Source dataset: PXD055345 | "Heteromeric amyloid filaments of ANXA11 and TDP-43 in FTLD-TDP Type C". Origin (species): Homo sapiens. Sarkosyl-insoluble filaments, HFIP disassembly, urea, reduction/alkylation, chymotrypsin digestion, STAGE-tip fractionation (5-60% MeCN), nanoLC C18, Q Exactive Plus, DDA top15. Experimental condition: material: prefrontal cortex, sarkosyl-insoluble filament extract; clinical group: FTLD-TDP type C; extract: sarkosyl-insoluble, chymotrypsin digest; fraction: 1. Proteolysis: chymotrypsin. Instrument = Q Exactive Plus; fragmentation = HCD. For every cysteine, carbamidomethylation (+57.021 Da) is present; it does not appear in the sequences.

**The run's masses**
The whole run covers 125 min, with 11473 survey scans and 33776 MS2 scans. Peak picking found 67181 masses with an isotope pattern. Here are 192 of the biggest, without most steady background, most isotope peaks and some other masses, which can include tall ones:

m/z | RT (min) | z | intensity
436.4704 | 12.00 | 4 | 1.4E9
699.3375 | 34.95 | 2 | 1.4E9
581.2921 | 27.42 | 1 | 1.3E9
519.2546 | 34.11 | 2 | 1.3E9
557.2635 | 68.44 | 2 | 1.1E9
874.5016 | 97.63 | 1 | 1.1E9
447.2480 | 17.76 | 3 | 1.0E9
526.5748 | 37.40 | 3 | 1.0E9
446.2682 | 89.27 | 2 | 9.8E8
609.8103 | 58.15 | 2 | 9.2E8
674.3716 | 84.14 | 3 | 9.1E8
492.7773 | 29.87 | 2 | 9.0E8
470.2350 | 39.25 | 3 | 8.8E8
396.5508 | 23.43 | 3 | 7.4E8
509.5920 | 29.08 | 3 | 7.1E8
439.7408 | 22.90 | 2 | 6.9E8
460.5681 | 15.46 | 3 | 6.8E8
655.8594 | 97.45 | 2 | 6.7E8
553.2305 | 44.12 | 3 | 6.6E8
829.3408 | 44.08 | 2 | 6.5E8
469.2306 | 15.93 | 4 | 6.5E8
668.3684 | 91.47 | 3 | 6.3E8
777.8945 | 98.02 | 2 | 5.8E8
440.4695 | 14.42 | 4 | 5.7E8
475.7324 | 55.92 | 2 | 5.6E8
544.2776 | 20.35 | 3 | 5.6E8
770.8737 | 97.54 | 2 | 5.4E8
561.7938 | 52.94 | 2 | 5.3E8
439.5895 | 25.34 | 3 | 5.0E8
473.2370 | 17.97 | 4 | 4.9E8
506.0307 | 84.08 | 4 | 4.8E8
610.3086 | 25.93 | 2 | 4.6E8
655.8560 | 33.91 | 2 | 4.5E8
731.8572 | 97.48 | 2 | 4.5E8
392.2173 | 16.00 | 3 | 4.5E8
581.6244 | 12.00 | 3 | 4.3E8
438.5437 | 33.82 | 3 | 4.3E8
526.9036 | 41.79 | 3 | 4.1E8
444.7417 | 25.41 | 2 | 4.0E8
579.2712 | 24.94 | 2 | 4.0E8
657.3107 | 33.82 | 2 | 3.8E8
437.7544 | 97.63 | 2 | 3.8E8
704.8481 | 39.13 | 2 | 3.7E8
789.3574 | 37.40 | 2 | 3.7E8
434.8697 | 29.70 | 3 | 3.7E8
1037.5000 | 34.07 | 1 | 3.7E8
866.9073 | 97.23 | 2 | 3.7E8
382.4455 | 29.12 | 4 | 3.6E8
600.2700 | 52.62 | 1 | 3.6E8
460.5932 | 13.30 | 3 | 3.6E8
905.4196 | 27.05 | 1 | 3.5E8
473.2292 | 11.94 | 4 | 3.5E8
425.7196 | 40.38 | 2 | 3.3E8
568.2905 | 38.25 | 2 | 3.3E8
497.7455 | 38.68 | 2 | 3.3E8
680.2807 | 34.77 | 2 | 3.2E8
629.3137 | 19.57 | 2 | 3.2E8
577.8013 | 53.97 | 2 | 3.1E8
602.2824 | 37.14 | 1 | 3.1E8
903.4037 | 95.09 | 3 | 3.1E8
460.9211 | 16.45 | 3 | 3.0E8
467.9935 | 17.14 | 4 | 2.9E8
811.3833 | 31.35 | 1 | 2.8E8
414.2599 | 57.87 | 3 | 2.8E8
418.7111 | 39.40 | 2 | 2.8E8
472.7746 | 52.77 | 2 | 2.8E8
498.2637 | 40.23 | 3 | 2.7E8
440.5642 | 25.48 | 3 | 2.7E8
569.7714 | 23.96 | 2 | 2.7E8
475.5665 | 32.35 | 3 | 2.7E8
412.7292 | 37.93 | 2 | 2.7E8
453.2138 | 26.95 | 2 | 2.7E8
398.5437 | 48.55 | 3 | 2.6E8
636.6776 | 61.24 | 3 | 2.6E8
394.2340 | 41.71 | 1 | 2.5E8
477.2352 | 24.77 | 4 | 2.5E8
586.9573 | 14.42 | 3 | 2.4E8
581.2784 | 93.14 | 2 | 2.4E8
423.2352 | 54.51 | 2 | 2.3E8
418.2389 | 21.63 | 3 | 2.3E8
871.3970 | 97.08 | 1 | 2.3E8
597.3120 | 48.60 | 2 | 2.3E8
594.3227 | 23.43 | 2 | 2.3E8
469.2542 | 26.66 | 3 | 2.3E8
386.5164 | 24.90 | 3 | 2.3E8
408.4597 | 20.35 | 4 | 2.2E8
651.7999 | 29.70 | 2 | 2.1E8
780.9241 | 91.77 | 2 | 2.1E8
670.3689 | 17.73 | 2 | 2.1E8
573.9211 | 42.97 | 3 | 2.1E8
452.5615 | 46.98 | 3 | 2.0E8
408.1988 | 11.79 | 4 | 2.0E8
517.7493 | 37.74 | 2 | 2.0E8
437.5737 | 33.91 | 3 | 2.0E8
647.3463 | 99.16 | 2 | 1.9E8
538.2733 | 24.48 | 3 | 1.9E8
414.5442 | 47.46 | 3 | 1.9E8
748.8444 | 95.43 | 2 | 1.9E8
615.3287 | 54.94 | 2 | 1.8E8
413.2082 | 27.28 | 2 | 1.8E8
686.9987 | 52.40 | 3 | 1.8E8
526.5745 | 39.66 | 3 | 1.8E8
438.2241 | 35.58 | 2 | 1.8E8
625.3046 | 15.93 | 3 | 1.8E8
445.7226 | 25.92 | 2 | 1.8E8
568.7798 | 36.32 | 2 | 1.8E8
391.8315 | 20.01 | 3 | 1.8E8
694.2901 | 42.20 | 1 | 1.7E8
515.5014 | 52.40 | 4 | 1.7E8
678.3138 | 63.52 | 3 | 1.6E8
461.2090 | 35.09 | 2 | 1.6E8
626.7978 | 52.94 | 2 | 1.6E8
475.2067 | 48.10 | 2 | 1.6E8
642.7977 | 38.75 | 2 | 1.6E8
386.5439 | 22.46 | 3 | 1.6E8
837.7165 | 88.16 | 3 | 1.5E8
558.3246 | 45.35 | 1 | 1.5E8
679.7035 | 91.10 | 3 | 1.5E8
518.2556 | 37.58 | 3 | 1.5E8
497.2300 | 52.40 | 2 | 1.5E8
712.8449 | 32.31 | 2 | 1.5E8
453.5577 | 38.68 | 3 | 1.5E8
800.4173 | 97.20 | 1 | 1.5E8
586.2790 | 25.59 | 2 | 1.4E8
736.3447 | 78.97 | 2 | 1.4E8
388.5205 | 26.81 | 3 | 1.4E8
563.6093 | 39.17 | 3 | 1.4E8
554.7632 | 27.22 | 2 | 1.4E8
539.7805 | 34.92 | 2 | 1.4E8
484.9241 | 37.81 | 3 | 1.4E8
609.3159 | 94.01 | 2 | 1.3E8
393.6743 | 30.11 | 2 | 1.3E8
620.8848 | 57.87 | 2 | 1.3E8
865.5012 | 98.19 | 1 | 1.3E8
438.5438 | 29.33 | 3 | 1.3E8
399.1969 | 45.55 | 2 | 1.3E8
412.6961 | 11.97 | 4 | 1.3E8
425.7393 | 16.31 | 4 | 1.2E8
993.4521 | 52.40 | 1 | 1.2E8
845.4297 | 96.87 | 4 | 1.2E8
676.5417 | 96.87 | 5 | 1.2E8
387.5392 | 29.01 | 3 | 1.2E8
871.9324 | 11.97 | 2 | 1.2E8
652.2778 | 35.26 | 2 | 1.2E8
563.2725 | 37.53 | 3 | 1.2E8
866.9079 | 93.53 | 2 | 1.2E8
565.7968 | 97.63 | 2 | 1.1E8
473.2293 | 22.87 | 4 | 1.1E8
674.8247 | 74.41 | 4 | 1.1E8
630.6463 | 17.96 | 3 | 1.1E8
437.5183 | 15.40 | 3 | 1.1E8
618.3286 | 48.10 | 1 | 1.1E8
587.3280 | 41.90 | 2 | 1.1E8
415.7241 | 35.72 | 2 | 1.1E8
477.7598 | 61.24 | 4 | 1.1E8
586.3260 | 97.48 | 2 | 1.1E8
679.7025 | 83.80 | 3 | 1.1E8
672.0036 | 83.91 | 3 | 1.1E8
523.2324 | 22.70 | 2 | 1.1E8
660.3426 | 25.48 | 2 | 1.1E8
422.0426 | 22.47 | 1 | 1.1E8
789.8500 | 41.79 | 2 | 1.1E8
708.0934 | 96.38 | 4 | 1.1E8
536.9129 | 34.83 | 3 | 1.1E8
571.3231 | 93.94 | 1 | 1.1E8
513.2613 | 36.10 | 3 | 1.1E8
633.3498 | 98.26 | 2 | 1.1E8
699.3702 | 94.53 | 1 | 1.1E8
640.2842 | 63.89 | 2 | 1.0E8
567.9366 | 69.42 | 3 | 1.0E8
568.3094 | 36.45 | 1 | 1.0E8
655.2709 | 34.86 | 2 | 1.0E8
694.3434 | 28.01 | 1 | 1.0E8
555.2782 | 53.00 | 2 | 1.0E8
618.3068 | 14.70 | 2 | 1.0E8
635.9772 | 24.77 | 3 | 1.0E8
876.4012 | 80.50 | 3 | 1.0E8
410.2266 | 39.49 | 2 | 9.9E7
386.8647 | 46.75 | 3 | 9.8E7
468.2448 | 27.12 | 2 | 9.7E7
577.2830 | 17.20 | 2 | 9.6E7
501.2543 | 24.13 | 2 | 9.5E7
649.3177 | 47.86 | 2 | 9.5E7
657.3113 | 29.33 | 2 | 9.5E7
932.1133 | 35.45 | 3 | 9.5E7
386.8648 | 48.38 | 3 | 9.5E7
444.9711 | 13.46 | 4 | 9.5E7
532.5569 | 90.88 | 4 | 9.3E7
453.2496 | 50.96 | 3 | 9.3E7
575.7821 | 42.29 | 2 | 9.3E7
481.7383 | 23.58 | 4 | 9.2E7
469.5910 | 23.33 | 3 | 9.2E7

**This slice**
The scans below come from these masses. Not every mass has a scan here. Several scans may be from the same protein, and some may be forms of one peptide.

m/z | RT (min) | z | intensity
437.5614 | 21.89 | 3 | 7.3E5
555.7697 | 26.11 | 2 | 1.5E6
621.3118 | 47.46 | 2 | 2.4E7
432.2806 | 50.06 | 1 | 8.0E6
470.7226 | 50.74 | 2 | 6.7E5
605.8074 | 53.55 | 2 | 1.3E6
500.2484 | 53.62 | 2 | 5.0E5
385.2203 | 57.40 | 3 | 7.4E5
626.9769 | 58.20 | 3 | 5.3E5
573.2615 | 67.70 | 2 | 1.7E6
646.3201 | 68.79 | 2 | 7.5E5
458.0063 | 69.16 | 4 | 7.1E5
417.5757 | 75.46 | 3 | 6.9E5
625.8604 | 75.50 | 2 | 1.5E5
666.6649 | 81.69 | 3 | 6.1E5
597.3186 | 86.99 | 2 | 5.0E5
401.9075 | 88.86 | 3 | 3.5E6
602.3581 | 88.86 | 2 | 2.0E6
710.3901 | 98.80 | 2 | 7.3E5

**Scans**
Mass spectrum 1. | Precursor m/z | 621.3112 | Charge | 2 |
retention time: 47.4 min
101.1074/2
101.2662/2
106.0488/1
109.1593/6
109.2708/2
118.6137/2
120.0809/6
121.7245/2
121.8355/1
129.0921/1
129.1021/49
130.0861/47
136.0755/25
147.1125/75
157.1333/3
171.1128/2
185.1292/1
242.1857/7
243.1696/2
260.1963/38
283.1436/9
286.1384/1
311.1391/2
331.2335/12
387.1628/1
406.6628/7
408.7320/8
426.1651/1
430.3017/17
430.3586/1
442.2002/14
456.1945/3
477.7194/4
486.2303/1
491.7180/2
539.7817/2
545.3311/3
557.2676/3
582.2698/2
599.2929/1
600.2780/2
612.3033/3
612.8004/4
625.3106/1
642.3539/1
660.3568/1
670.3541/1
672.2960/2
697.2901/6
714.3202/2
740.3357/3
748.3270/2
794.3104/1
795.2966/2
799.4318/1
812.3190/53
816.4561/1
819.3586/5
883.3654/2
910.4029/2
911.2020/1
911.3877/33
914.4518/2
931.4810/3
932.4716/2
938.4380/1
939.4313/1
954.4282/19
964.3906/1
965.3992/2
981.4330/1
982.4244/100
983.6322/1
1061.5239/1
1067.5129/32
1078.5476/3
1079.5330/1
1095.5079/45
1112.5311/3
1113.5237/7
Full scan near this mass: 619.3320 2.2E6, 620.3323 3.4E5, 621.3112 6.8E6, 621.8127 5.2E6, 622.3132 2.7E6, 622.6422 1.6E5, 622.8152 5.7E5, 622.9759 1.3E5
Marked peaks: nothing assigned
Match: no reliable match

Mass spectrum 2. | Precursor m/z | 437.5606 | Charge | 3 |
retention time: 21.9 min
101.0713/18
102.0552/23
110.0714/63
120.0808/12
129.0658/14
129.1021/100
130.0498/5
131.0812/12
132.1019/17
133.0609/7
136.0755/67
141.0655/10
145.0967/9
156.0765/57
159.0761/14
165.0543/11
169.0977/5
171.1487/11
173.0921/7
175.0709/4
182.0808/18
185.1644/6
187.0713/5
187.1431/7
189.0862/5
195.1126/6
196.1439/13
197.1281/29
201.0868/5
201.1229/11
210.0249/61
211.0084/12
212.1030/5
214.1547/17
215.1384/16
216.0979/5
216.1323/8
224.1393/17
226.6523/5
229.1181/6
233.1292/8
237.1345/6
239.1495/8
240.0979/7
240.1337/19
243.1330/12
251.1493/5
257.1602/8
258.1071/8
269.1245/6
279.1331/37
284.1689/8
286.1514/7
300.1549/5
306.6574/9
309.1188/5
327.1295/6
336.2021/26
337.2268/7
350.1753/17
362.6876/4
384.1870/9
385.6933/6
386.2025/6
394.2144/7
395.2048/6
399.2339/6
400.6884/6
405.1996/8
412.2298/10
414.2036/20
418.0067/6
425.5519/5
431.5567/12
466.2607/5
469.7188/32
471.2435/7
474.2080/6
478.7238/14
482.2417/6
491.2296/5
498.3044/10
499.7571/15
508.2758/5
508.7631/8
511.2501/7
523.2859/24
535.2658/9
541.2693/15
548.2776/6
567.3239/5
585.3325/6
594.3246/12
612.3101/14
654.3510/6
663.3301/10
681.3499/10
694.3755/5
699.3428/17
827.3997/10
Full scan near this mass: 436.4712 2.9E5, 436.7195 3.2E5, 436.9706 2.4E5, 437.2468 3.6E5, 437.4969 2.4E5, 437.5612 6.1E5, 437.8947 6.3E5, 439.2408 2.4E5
Marked peaks:
- y1, 156.0765
- y2, 284.1689
- y3, 412.2298
- y4, 541.2693
- y5, 612.3101
- y5++, 306.6574
- y6, 699.3428
- y6++, 350.1753
- y7++, 385.6933
- y8, 827.3997
- y8++, 414.2036
- y9++, 478.7238
- y10++, 535.2658
- y3-NH3, 395.2048
- y8-H2O++, 405.1996
- y9-H2O++, 469.7188
- b2-H2O, 224.1393
- b3-H2O, 337.2268
- b4-H2O, 466.2607
- b5-H2O, 523.2859
- b6-H2O, 594.3246
- b7-H2O, 681.3499
- a1, 101.0713
- a2, 214.1547
- precursor-H2O+++, 431.5567
- internal GAS, 216.0979
- internal EGA-H2O, 240.0979
- internal EGA, 258.1071
- internal IEG, 300.1549
- internal EQK, 386.2025
- immonium E, 102.0552
- immonium H, 110.0714
Match: QLIEGASAEQKH (prob. 0.99)
Protein: Unconventional myosin-Ie (MYO1E, Q12965)

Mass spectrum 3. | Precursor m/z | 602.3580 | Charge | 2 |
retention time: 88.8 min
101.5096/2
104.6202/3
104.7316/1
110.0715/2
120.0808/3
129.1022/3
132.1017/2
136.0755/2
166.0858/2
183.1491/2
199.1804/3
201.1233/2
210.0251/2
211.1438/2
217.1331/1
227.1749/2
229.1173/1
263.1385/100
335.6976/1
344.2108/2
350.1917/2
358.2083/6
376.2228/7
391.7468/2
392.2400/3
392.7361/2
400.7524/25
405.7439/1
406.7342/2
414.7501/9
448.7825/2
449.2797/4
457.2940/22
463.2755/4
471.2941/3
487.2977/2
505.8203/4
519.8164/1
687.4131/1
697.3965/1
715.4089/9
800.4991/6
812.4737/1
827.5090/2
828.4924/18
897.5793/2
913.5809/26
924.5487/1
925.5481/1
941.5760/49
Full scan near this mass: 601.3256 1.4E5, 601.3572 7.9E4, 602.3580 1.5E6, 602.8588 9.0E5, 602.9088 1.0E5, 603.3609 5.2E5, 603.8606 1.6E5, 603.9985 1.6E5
Marked peaks:
- y1, 166.0858
- y2, 263.1385
- y3, 376.2228
- b4, 487.2977
- b6, 715.4089
- b6++, 358.2083
- b7, 828.4924
- b7++, 414.7501
- b8, 941.5760
- b8++, 471.2941
- b9++, 519.8164
- y7-H2O, 827.5090
- b6-H2O, 697.3965
- b7-H2O++, 405.7439
- b8-NH3, 924.5487
- a6, 687.4131
- a7, 800.4991
- a8, 913.5809
- internal LP-CO, 183.1491
- internal II-CO, 199.1804
- internal DI-CO, 201.1233
- internal LP, 211.1438
- internal II, 227.1749
- internal DI, 229.1173
- immonium F, 120.0808
- b8-NH3 isotope, 925.5481
Match: RTTKDIILPF (prob. 0.99)
Protein: AP-2 complex subunit mu (AP2M1, Q96CW1)

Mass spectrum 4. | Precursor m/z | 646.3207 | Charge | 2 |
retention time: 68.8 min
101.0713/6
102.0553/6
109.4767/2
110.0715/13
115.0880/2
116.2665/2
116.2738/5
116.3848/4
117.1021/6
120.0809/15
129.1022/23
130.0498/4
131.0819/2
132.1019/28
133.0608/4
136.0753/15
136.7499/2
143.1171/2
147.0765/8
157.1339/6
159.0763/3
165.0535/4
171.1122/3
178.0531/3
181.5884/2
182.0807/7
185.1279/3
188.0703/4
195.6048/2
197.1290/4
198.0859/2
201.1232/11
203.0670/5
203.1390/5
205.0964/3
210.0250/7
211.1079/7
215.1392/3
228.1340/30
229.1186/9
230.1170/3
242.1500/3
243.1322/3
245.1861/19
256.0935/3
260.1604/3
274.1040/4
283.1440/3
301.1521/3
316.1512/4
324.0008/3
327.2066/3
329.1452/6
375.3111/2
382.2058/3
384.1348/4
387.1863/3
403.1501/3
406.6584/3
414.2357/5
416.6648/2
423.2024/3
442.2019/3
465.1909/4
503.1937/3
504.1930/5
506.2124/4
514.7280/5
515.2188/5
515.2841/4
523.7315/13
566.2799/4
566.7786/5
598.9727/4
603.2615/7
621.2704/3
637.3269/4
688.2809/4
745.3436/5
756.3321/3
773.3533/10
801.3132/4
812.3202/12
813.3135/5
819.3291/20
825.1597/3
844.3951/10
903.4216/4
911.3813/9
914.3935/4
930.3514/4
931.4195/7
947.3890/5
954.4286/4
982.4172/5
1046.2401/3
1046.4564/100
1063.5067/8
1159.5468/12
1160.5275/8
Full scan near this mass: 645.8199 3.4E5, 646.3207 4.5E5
Marked peaks:
- y1, 132.1019
- y2, 245.1861
- y9, 1063.5067
- b2, 228.1340
- b6, 773.3533
- b6++, 387.1863
- b7, 844.3951
- b8, 931.4195
- b9, 1046.4564
- b9++, 523.7315
- b10, 1159.5468
- b2-NH3, 211.1079
- b6-NH3, 756.3321
- b8-NH3, 914.3935
- b9-H2O++, 514.7280
- b9-NH3++, 515.2188
- internal ASD-H2O, 256.0935
- internal ASD, 274.1040
- internal SDL, 316.1512
- immonium Q, 101.0713
- immonium E, 102.0553
Match: VQMREEASDLL with an M+1 precursor (prob. 0.99)
Protein: Unconventional myosin-Ie (MYO1E, Q12965)

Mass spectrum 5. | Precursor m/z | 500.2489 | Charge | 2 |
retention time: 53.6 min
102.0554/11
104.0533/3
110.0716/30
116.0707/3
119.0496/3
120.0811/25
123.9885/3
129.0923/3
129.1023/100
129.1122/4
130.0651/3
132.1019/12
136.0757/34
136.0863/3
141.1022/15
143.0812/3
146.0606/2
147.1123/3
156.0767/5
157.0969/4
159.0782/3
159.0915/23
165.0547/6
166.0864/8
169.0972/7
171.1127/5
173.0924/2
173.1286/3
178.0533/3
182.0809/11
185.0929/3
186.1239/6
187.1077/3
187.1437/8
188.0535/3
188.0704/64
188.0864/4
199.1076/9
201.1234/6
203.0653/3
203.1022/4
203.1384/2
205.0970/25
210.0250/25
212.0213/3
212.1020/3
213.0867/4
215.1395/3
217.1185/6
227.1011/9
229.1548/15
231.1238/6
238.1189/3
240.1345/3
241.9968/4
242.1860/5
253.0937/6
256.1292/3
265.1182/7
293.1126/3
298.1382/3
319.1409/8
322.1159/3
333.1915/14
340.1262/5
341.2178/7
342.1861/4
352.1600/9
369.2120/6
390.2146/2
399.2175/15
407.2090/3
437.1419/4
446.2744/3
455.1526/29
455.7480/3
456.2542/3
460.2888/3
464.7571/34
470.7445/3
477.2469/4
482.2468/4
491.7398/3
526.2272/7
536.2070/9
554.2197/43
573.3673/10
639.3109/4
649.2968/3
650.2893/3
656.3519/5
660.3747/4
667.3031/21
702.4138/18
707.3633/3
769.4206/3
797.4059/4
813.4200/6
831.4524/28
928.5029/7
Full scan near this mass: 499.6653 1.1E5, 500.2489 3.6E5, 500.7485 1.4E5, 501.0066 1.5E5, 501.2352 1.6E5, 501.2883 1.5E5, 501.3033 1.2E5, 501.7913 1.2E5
Marked peaks:
- y1, 205.0970
- y2, 333.1915
- y3, 446.2744
- y5, 660.3747
- y6++, 399.2175
- b2, 203.0653
- b3, 340.1262
- b4, 455.1526
- b5, 554.2197
- b6, 667.3031
- y6-H2O++, 390.2146
- b3-H2O, 322.1159
- b4-H2O, 437.1419
- b5-H2O, 536.2070
- b6-H2O, 649.2968
- a5, 526.2272
- a6, 639.3109
- precursor-NH3++, 491.7398
- internal HDV, 352.1600
- immonium H, 110.0716
- immonium W, 159.0915
Match: SDHDVIKW (prob. 0.99)
Protein: AP-2 complex subunit mu (AP2M1, Q96CW1)

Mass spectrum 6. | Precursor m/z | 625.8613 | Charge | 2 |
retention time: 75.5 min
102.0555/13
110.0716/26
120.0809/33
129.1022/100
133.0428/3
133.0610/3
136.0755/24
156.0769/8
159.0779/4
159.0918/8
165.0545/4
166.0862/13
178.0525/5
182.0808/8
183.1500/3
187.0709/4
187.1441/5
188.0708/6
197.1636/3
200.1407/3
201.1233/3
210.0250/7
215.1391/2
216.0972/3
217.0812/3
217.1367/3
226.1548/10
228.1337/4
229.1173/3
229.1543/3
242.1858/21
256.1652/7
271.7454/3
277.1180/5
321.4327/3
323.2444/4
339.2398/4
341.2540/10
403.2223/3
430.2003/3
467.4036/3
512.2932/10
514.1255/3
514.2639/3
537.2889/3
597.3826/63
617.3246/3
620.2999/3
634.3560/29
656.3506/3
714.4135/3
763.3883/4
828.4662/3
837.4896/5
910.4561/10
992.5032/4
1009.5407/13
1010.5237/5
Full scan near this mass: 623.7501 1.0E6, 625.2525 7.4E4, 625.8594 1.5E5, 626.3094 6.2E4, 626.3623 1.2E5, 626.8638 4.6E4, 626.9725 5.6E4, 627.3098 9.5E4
Marked peaks:
- y1, 182.0808
- y5, 634.3560
- y6, 763.3883
- y7, 910.4561
- y8, 1009.5407
- b2, 242.1858
- b3, 341.2540
- b6, 714.4135
- y5-NH3, 617.3246
- y8-NH3, 992.5032
- b3-H2O, 323.2444
- internal PKL, 339.2398
- immonium E, 102.0555
- immonium F, 120.0809
- immonium Y, 136.0755
Match: LKVFEPKLNY (prob. 0.99)
Protein: AP-2 complex subunit mu (AP2M1, Q96CW1)

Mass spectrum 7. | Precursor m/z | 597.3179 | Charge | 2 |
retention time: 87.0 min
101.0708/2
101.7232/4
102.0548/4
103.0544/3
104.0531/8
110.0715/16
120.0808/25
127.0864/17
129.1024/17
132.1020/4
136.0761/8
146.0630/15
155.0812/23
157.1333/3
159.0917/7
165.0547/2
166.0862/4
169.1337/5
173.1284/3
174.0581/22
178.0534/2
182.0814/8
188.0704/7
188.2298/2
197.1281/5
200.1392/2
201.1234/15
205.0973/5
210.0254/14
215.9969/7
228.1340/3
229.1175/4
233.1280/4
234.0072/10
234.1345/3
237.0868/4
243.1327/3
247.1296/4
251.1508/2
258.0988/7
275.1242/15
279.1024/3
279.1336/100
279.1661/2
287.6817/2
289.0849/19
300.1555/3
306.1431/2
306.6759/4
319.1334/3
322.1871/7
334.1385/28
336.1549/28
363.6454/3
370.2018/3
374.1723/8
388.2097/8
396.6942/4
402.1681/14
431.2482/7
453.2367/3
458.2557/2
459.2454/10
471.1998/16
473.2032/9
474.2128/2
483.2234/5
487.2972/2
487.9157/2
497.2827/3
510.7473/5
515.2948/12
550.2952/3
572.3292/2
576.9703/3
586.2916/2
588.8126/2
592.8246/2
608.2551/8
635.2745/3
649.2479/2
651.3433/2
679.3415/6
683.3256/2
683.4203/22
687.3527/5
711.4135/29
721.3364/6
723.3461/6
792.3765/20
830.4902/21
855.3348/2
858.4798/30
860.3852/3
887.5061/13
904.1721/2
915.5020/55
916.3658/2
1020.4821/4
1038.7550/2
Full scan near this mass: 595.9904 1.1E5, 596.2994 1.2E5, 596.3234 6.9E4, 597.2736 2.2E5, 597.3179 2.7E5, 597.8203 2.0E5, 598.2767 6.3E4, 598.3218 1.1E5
Marked peaks:
- y1, 182.0814
- y2, 279.1336
- y3, 336.1549
- y4, 483.2234
- y6, 679.3415
- b5, 515.2948
- b6++, 306.6759
- b7, 711.4135
- b8, 858.4798
- b9, 915.5020
- b9++, 458.2557
- b5-H2O, 497.2827
- a5, 487.2972
- a7, 683.4203
- a8, 830.4902
- a9, 887.5061
- immonium F, 120.0808
- immonium Y, 136.0761
Match: SRGLTPVFGPY (prob. 0.99)
Protein: Mesoderm-specific transcript homolog protein (MEST, Q5EB52)

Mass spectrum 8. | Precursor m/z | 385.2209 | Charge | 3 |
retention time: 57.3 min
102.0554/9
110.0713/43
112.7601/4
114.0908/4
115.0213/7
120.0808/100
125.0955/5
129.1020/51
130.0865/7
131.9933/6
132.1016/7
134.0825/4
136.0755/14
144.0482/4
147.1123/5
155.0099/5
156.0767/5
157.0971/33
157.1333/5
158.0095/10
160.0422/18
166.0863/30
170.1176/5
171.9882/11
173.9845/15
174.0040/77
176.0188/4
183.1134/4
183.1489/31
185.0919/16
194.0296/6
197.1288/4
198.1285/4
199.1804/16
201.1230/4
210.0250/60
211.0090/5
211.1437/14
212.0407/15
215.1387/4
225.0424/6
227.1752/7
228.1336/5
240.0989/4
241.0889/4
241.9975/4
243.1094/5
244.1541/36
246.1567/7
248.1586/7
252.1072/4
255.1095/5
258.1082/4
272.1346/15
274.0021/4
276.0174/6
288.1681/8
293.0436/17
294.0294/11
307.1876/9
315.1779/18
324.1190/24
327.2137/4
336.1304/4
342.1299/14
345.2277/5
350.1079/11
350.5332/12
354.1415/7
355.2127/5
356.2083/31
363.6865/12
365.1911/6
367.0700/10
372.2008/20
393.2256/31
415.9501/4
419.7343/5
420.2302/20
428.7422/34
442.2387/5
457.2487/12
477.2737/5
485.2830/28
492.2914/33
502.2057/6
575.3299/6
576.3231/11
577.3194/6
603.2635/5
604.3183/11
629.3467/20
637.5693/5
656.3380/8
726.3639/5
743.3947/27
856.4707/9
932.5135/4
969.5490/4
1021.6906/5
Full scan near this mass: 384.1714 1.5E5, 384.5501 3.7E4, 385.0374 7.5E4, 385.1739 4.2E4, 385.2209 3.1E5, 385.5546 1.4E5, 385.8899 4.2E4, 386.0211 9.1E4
Marked peaks:
- y1, 166.0863
- y3, 393.2256
- y4, 492.2914
- y5, 629.3467
- y5++, 315.1779
- y6, 743.3947
- y6++, 372.2008
- y7, 856.4707
- y7++, 428.7422
- y8, 969.5490
- y8++, 485.2830
- y9+++, 356.2083
- b2, 185.0919
- y6-NH3, 726.3639
- y6-NH3++, 363.6865
- y7-NH3++, 420.2302
- a2, 157.0971
- internal VAR, 327.2137
- internal INH, 365.1911
- internal PIINH, 575.3299
- immonium H, 110.0713
- immonium F, 120.0808
Match: SPIINHVARF (prob. 0.99)
Protein: Copine-3 (CPNE3, O75131)

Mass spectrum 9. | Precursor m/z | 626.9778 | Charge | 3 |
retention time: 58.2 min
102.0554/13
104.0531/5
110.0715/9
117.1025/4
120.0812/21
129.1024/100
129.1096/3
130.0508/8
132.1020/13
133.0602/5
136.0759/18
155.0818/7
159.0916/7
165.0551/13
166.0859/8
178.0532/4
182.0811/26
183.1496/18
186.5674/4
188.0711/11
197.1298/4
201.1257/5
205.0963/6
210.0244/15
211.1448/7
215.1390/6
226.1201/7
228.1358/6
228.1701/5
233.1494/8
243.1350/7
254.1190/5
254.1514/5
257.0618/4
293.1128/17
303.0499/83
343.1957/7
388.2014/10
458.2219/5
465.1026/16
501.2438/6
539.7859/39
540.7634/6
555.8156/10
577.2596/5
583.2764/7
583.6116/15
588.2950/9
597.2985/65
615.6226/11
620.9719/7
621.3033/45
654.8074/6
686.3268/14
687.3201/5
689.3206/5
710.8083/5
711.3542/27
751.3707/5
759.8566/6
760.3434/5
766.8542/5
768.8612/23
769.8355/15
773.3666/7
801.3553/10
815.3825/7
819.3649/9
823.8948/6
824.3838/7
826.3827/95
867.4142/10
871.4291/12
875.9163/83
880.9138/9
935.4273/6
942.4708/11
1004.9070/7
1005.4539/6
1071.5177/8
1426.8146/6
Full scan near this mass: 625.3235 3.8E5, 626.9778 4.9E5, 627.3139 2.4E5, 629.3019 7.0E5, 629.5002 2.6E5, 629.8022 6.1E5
Marked peaks:
- y1, 132.1020
- y2, 233.1494
- y8++, 539.7859
- y9++, 597.2985
- y10++, 654.8074
- y11++, 711.3542
- y12++, 768.8612
- y13++, 826.3827
- y14++, 875.9163
- b2, 228.1701
- b3, 343.1957
- b4, 458.2219
- b6, 686.3268
- b7, 801.3553
- b13++, 823.8948
- y2-H2O, 215.1390
- y9-H2O++, 588.2950
- y12-H2O++, 759.8566
- y12-NH3++, 760.3434
- y14-NH3++, 867.4142
- b2-NH3, 211.1448
- b13-NH3++, 815.3825
- a7, 773.3666
- precursor-H2O+++, 620.9719
- precursor-NH3+++, 621.3033
- immonium E, 102.0554
- immonium F, 120.0812
Match: KVDDIDDRREFQETL (prob. 0.99)
Protein: Unconventional myosin-Ie (MYO1E, Q12965)

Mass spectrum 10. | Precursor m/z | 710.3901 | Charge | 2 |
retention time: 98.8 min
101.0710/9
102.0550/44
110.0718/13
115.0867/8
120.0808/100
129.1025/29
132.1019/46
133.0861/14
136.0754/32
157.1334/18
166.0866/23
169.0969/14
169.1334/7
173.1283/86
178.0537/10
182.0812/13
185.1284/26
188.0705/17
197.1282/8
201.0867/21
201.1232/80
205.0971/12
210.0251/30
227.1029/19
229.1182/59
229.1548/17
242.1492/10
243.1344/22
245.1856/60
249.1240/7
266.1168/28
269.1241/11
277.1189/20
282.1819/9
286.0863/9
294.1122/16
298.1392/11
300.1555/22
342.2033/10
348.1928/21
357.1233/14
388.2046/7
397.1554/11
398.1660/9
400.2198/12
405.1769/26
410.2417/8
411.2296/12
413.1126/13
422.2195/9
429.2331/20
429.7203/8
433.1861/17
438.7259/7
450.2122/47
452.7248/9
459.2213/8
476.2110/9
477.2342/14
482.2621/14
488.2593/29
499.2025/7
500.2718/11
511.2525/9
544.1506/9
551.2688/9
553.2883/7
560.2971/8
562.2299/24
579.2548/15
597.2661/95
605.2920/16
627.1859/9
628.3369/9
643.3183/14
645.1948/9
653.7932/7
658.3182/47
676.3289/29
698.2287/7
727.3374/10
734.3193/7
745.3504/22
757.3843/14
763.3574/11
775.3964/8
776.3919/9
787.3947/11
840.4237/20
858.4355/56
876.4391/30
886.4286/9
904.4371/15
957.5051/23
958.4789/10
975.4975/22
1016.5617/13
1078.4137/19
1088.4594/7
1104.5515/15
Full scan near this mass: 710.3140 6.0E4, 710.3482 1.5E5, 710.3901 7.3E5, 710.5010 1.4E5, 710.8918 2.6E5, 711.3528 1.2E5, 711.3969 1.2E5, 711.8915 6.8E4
Marked peaks:
- y1, 132.1019
- y2, 245.1856
- b2, 201.1232
- b3, 348.1928
- b4, 477.2342
- b5, 605.2920
- b6, 676.3289
- b7, 763.3574
- b8, 876.4391
- b10, 1104.5515
- b4-H2O, 459.2213
- b6-H2O, 658.3182
- b7-H2O, 745.3504
- b8-H2O, 858.4355
- b9-H2O, 957.5051
- b9-NH3, 958.4789
- a2, 173.1283
- internal VEA, 300.1555
- internal IVE, 342.2033
- internal QASI, 400.2198
- internal FEQ, 405.1769
- internal SIVE, 429.2331
- internal FEQA, 476.2110
- immonium Q, 101.0710
- immonium E, 102.0550
- immonium F, 120.0808
Match: SIFEQASIVEALL (prob. 0.99)
Protein: Mesoderm-specific transcript homolog protein (MEST, Q5EB52)

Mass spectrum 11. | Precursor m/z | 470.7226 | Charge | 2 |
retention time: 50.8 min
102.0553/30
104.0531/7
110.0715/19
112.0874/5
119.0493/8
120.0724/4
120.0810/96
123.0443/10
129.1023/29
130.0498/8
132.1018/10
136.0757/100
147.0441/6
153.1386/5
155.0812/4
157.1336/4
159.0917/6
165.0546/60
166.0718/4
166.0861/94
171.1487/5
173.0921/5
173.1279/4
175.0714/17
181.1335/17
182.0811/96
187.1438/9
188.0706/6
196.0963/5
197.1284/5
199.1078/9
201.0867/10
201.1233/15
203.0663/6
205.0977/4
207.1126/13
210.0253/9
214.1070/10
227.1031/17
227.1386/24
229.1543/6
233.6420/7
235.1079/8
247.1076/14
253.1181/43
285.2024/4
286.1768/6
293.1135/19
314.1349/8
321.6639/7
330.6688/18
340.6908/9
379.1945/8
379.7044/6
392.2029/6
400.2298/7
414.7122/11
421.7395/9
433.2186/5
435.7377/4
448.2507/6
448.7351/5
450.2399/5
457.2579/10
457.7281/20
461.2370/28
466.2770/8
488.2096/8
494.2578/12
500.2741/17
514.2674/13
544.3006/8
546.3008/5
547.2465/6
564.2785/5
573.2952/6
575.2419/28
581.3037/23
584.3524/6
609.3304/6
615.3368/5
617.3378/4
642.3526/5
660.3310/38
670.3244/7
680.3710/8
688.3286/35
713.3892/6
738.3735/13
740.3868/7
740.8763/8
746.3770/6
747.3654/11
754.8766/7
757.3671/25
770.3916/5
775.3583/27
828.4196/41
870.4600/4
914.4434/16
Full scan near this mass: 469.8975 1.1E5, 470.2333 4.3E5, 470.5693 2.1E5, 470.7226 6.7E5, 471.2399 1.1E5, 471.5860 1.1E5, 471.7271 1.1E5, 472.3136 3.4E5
Marked peaks:
- y1, 166.0861
- y2, 253.1181
- y5, 609.3304
- y6, 738.3735
- b2, 203.0663
- b4, 488.2096
- b5, 575.2419
- b6, 688.3286
- b7, 775.3583
- y2-H2O, 235.1079
- a2, 175.0714
- a5, 547.2465
- a6, 660.3310
- a7, 747.3654
- immonium E, 102.0553
- immonium R-NH3, 112.0874
- immonium F, 120.0810
Match: DSERSISF (prob. 0.99)
Protein: AP-2 complex subunit mu (AP2M1, Q96CW1)

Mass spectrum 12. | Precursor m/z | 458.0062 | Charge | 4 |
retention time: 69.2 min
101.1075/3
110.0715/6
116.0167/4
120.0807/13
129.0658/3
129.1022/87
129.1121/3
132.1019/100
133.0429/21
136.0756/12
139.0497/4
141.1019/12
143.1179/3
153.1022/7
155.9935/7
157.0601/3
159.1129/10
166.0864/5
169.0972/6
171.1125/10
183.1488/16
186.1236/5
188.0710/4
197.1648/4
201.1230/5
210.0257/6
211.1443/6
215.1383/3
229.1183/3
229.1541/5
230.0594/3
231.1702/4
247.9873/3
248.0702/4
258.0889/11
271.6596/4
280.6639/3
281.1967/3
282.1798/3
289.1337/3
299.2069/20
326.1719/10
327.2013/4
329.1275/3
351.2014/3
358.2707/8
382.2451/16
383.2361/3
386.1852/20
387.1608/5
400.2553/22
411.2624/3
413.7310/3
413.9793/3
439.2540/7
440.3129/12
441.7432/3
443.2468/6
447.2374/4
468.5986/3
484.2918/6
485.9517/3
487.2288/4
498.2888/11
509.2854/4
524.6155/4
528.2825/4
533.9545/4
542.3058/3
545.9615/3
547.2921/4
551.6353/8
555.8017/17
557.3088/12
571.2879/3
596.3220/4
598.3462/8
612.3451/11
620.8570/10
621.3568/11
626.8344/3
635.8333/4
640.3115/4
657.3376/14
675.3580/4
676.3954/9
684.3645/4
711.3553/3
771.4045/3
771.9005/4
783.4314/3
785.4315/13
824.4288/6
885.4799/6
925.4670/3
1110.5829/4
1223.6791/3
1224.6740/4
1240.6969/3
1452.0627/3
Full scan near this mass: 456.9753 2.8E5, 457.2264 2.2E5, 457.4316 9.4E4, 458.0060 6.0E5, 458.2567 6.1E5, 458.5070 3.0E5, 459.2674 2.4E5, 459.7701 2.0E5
Marked peaks:
- y1, 132.1019
- y2, 231.1702
- b2, 186.1236
- b3, 299.2069
- b4, 400.2553
- b6, 657.3376
- b7, 785.4315
- b8++, 441.7432
- b9++, 498.2888
- b10++, 555.8017
- b11, 1223.6791
- b11++, 612.3451
- b12++, 676.3954
- y6-H2O++, 351.2014
- b2-NH3, 169.0972
- b3-H2O, 281.1967
- b3-NH3, 282.1798
- b3-H2O++, 141.1019
- b4-H2O, 382.2451
- b6-NH3, 640.3115
- b10-NH3++, 547.2921
- a1, 101.1075
- internal PID, 326.1719
- internal PCK, 386.1852
- internal PIDI, 439.2540
- internal PCKPI, 596.3220
- immonium C(cam), 133.0429
- b11 isotope, 1224.6740
Match: KGITPCKPIDIKCSVL (prob. 0.99)
Protein: Dihydroxyacetone phosphate acyltransferase (GNPAT, O15228)

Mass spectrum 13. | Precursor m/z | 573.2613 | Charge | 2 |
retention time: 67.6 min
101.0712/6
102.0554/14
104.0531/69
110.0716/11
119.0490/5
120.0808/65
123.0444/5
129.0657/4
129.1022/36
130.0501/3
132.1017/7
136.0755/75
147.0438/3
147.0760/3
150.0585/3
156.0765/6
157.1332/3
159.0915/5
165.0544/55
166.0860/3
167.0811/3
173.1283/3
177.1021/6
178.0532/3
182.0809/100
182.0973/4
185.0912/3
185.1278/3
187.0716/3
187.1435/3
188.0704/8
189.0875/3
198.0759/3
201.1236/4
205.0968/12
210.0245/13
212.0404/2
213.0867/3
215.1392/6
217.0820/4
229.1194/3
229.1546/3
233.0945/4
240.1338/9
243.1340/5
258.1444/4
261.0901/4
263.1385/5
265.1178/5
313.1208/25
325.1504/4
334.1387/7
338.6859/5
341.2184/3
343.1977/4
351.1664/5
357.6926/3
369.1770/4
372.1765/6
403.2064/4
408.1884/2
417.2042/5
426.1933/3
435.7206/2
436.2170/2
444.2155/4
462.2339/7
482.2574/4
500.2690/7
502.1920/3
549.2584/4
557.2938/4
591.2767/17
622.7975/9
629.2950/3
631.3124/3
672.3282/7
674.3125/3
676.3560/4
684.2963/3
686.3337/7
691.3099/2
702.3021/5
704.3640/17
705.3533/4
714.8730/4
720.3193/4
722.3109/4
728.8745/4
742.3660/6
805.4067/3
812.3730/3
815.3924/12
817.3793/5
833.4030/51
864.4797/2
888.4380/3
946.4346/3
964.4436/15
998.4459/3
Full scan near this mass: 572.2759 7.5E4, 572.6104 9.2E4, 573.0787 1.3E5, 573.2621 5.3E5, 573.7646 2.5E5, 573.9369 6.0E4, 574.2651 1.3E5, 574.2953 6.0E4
Marked peaks:
- y1, 182.0809
- y2, 313.1208
- y5, 684.2963
- y8, 998.4459
- b2, 205.0968
- b3, 334.1387
- b4, 462.2339
- b5, 591.2767
- b6, 704.3640
- b7, 833.4030
- b7++, 417.2042
- b8, 964.4436
- b7-H2O, 815.3924
- b8-H2O, 946.4346
- a2, 177.1021
- a7, 805.4067
- internal GE, 187.0716
- internal EI-CO, 215.1392
- internal EM-CO, 233.0945
- internal EK-H2O, 240.1338
- internal EI, 243.1340
- internal EK, 258.1444
- internal EM, 261.0901
- internal EIE, 372.1765
- internal EKEI, 500.2690
- immonium E, 102.0554
- immonium M, 104.0531
- immonium F, 120.0808
- immonium Y, 136.0755
Match: FGEKEIEMY (prob. 0.99)
Protein: Unconventional myosin-Ie (MYO1E, Q12965)

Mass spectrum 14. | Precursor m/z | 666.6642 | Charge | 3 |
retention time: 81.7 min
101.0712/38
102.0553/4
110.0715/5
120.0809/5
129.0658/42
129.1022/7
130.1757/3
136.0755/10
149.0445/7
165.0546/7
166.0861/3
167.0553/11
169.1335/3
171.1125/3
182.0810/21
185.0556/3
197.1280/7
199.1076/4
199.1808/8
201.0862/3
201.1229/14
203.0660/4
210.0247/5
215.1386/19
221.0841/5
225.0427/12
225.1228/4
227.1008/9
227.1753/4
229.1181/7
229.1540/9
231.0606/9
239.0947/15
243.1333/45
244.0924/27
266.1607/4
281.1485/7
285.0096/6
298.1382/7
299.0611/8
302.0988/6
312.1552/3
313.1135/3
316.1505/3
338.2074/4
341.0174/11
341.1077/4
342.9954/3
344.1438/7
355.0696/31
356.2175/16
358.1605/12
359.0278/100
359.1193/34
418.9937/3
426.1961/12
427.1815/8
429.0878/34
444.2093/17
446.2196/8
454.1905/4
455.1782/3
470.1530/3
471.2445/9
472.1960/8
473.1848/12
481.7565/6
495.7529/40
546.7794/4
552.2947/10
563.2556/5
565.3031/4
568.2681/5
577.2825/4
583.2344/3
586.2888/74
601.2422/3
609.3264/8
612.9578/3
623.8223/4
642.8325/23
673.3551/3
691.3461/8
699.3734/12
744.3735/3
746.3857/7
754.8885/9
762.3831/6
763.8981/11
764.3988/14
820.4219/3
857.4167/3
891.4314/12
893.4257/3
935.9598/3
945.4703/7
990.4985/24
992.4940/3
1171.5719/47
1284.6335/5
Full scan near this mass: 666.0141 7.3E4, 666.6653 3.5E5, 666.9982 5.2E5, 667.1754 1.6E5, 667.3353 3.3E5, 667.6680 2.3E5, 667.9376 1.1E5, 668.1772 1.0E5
Marked peaks:
- y1, 182.0810
- y2, 281.1485
- y5, 609.3264
- y6, 746.3857
- y8, 945.4703
- y10, 1171.5719
- y10++, 586.2888
- y11++, 642.8325
- y12++, 699.3734
- y13++, 763.8981
- b2, 129.0658
- b3, 244.0924
- b4, 359.1193
- b6, 601.2422
- y7-NH3, 857.4167
- y10-H2O++, 577.2825
- y13-H2O++, 754.8885
- b4-H2O, 341.1077
- b5-H2O, 454.1905
- b6-H2O, 583.2344
- a2, 101.0712
- internal PEA, 298.1382
- internal ADD, 302.0988
- internal IEL-H2O, 338.2074
- internal DDI, 344.1438
- internal IEL, 356.2175
- internal DIE, 358.1605
- internal PEAQ, 426.1961
- internal DIEL, 471.2445
- internal DDIE, 473.1848
- internal PEAQH, 563.2556
- internal PEAQHK, 691.3461
- immonium E, 102.0553
- immonium H, 110.0715
- immonium Y, 136.0755
- y13++ isotope, 764.3988
Match: GADDIELLPEAQHKAEVY (prob. 0.99)
Protein: C-1-tetrahydrofolate synthase, cytoplasmic (MTHFD1, P11586)

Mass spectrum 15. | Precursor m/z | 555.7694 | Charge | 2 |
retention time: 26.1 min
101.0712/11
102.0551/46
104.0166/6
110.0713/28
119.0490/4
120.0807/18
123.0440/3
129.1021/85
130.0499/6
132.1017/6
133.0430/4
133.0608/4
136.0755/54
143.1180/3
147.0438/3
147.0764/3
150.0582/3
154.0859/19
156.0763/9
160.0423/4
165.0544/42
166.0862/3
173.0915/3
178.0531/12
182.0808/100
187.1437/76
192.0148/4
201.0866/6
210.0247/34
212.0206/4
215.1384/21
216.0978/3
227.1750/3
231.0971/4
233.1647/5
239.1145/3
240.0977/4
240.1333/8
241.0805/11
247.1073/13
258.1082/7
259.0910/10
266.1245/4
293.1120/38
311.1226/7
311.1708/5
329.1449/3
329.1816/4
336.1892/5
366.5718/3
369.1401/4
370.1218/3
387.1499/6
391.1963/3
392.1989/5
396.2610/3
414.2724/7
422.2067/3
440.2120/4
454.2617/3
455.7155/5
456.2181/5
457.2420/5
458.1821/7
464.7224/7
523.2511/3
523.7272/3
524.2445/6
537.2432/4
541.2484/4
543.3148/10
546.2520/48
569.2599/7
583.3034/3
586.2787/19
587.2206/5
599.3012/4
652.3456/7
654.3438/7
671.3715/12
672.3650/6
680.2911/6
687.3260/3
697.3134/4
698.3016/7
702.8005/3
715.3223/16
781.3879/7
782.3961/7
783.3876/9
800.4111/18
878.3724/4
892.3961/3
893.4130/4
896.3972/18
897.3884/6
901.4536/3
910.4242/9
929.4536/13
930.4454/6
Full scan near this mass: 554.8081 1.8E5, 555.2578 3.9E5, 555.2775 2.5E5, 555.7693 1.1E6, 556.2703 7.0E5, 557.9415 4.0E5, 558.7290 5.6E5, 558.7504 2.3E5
Marked peaks:
- y1, 182.0808
- y2, 311.1226
- y7, 896.3972
- b2, 215.1384
- b4, 414.2724
- b5, 543.3148
- b6, 671.3715
- b6++, 336.1892
- b7, 800.4111
- b8, 929.4536
- y2-H2O, 293.1120
- b4-H2O, 396.2610
- b6-NH3, 654.3438
- b7-H2O, 782.3961
- b7-NH3, 783.3876
- b7-NH3++, 392.1989
- a2, 187.1437
- internal KAE-H2O, 311.1708
- internal AEQ, 329.1449
- internal KAE, 329.1816
- internal EQE-H2O, 369.1401
- internal EQE, 387.1499
- internal KAEQ, 457.2420
- immonium Q, 101.0712
- immonium E, 102.0551
- immonium Y, 136.0755
Match: TLKAEQEEY (prob. 0.95)
Protein: Unconventional myosin-Ie (MYO1E, Q12965) (or a close relative)

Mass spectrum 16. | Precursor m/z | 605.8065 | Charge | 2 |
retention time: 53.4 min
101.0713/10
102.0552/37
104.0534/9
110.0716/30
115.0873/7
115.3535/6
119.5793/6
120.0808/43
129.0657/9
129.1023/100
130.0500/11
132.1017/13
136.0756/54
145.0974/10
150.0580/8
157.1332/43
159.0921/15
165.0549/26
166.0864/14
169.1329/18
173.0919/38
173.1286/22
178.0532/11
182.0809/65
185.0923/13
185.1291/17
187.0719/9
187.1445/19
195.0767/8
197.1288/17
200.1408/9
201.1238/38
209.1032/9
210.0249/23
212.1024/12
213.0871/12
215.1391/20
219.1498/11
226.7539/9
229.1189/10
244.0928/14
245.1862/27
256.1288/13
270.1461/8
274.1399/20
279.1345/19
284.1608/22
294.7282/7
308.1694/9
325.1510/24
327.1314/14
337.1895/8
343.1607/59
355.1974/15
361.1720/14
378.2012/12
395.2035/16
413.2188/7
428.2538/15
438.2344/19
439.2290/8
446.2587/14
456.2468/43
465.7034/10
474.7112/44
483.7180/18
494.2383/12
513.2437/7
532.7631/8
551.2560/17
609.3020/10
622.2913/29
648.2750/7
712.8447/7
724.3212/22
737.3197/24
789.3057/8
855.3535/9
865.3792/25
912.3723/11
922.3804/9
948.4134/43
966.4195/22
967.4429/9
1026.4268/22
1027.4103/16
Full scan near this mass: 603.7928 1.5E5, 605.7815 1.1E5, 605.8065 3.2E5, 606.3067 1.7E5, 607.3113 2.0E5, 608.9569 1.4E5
Marked peaks:
- y1, 132.1017
- y2, 245.1862
- b2, 209.1032
- b3, 308.1694
- b5, 494.2383
- b6, 551.2560
- b7, 622.2913
- b8, 737.3197
- b9, 865.3792
- b10, 966.4195
- b10++, 483.7180
- b10-H2O, 948.4134
- b10-H2O++, 474.7112
- immonium Q, 101.0713
- immonium E, 102.0552
- immonium H, 110.0716
Match: HAVGEGADQTLL (prob. 0.99)
Protein: Unconventional myosin-Ie (MYO1E, Q12965)

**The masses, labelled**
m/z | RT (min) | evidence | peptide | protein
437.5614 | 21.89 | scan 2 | QLIEGASAEQKH | MYO1E
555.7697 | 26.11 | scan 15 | TLKAEQEEY | MYO1E (or a close relative)
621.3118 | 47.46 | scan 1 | unknown | -
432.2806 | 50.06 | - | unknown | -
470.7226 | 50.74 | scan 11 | DSERSISF | AP2M1
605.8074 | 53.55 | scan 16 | HAVGEGADQTLL | MYO1E
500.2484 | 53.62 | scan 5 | SDHDVIKW | AP2M1
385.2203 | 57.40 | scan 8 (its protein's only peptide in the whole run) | SPIINHVARF | CPNE3 (rests on one peptide)
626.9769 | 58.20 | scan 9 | KVDDIDDRREFQETL | MYO1E
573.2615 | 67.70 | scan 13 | FGEKEIEMY | MYO1E
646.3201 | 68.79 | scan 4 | VQMREEASDLL with an M+1 precursor | MYO1E
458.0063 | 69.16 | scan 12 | KGITPCKPIDIKCSVL | GNPAT
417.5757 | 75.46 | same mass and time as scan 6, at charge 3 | LKVFEPKLNY | AP2M1
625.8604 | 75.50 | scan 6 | LKVFEPKLNY | AP2M1
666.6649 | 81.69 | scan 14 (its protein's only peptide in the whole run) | GADDIELLPEAQHKAEVY | MTHFD1 (rests on one peptide)
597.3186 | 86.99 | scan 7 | SRGLTPVFGPY | MEST
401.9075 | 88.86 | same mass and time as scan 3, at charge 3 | RTTKDIILPF | AP2M1
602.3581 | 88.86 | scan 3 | RTTKDIILPF | AP2M1
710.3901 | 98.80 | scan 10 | SIFEQASIVEALL | MEST

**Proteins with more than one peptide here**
- Scans 2, 4, 9, 13, 15 and 16: 6 peptides of Unconventional myosin-Ie (MYO1E, Q12965). These scans cover residues 68-76, 214-225, 245-259, 420-428, 471-482 and 716-726 of its 1108 residues. 1 of the peptides could also come from a close relative.
- Scans 3, 5, 6 and 11: 4 peptides of AP-2 complex subunit mu (AP2M1, Q96CW1). These scans cover residues 258-265, 278-287 and 404-421 of its 435 residues.
- Scans 7 and 10: 2 peptides of Mesoderm-specific transcript homolog protein (MEST, Q5EB52). These scans cover residues 119-131 and 214-224 of its 335 residues.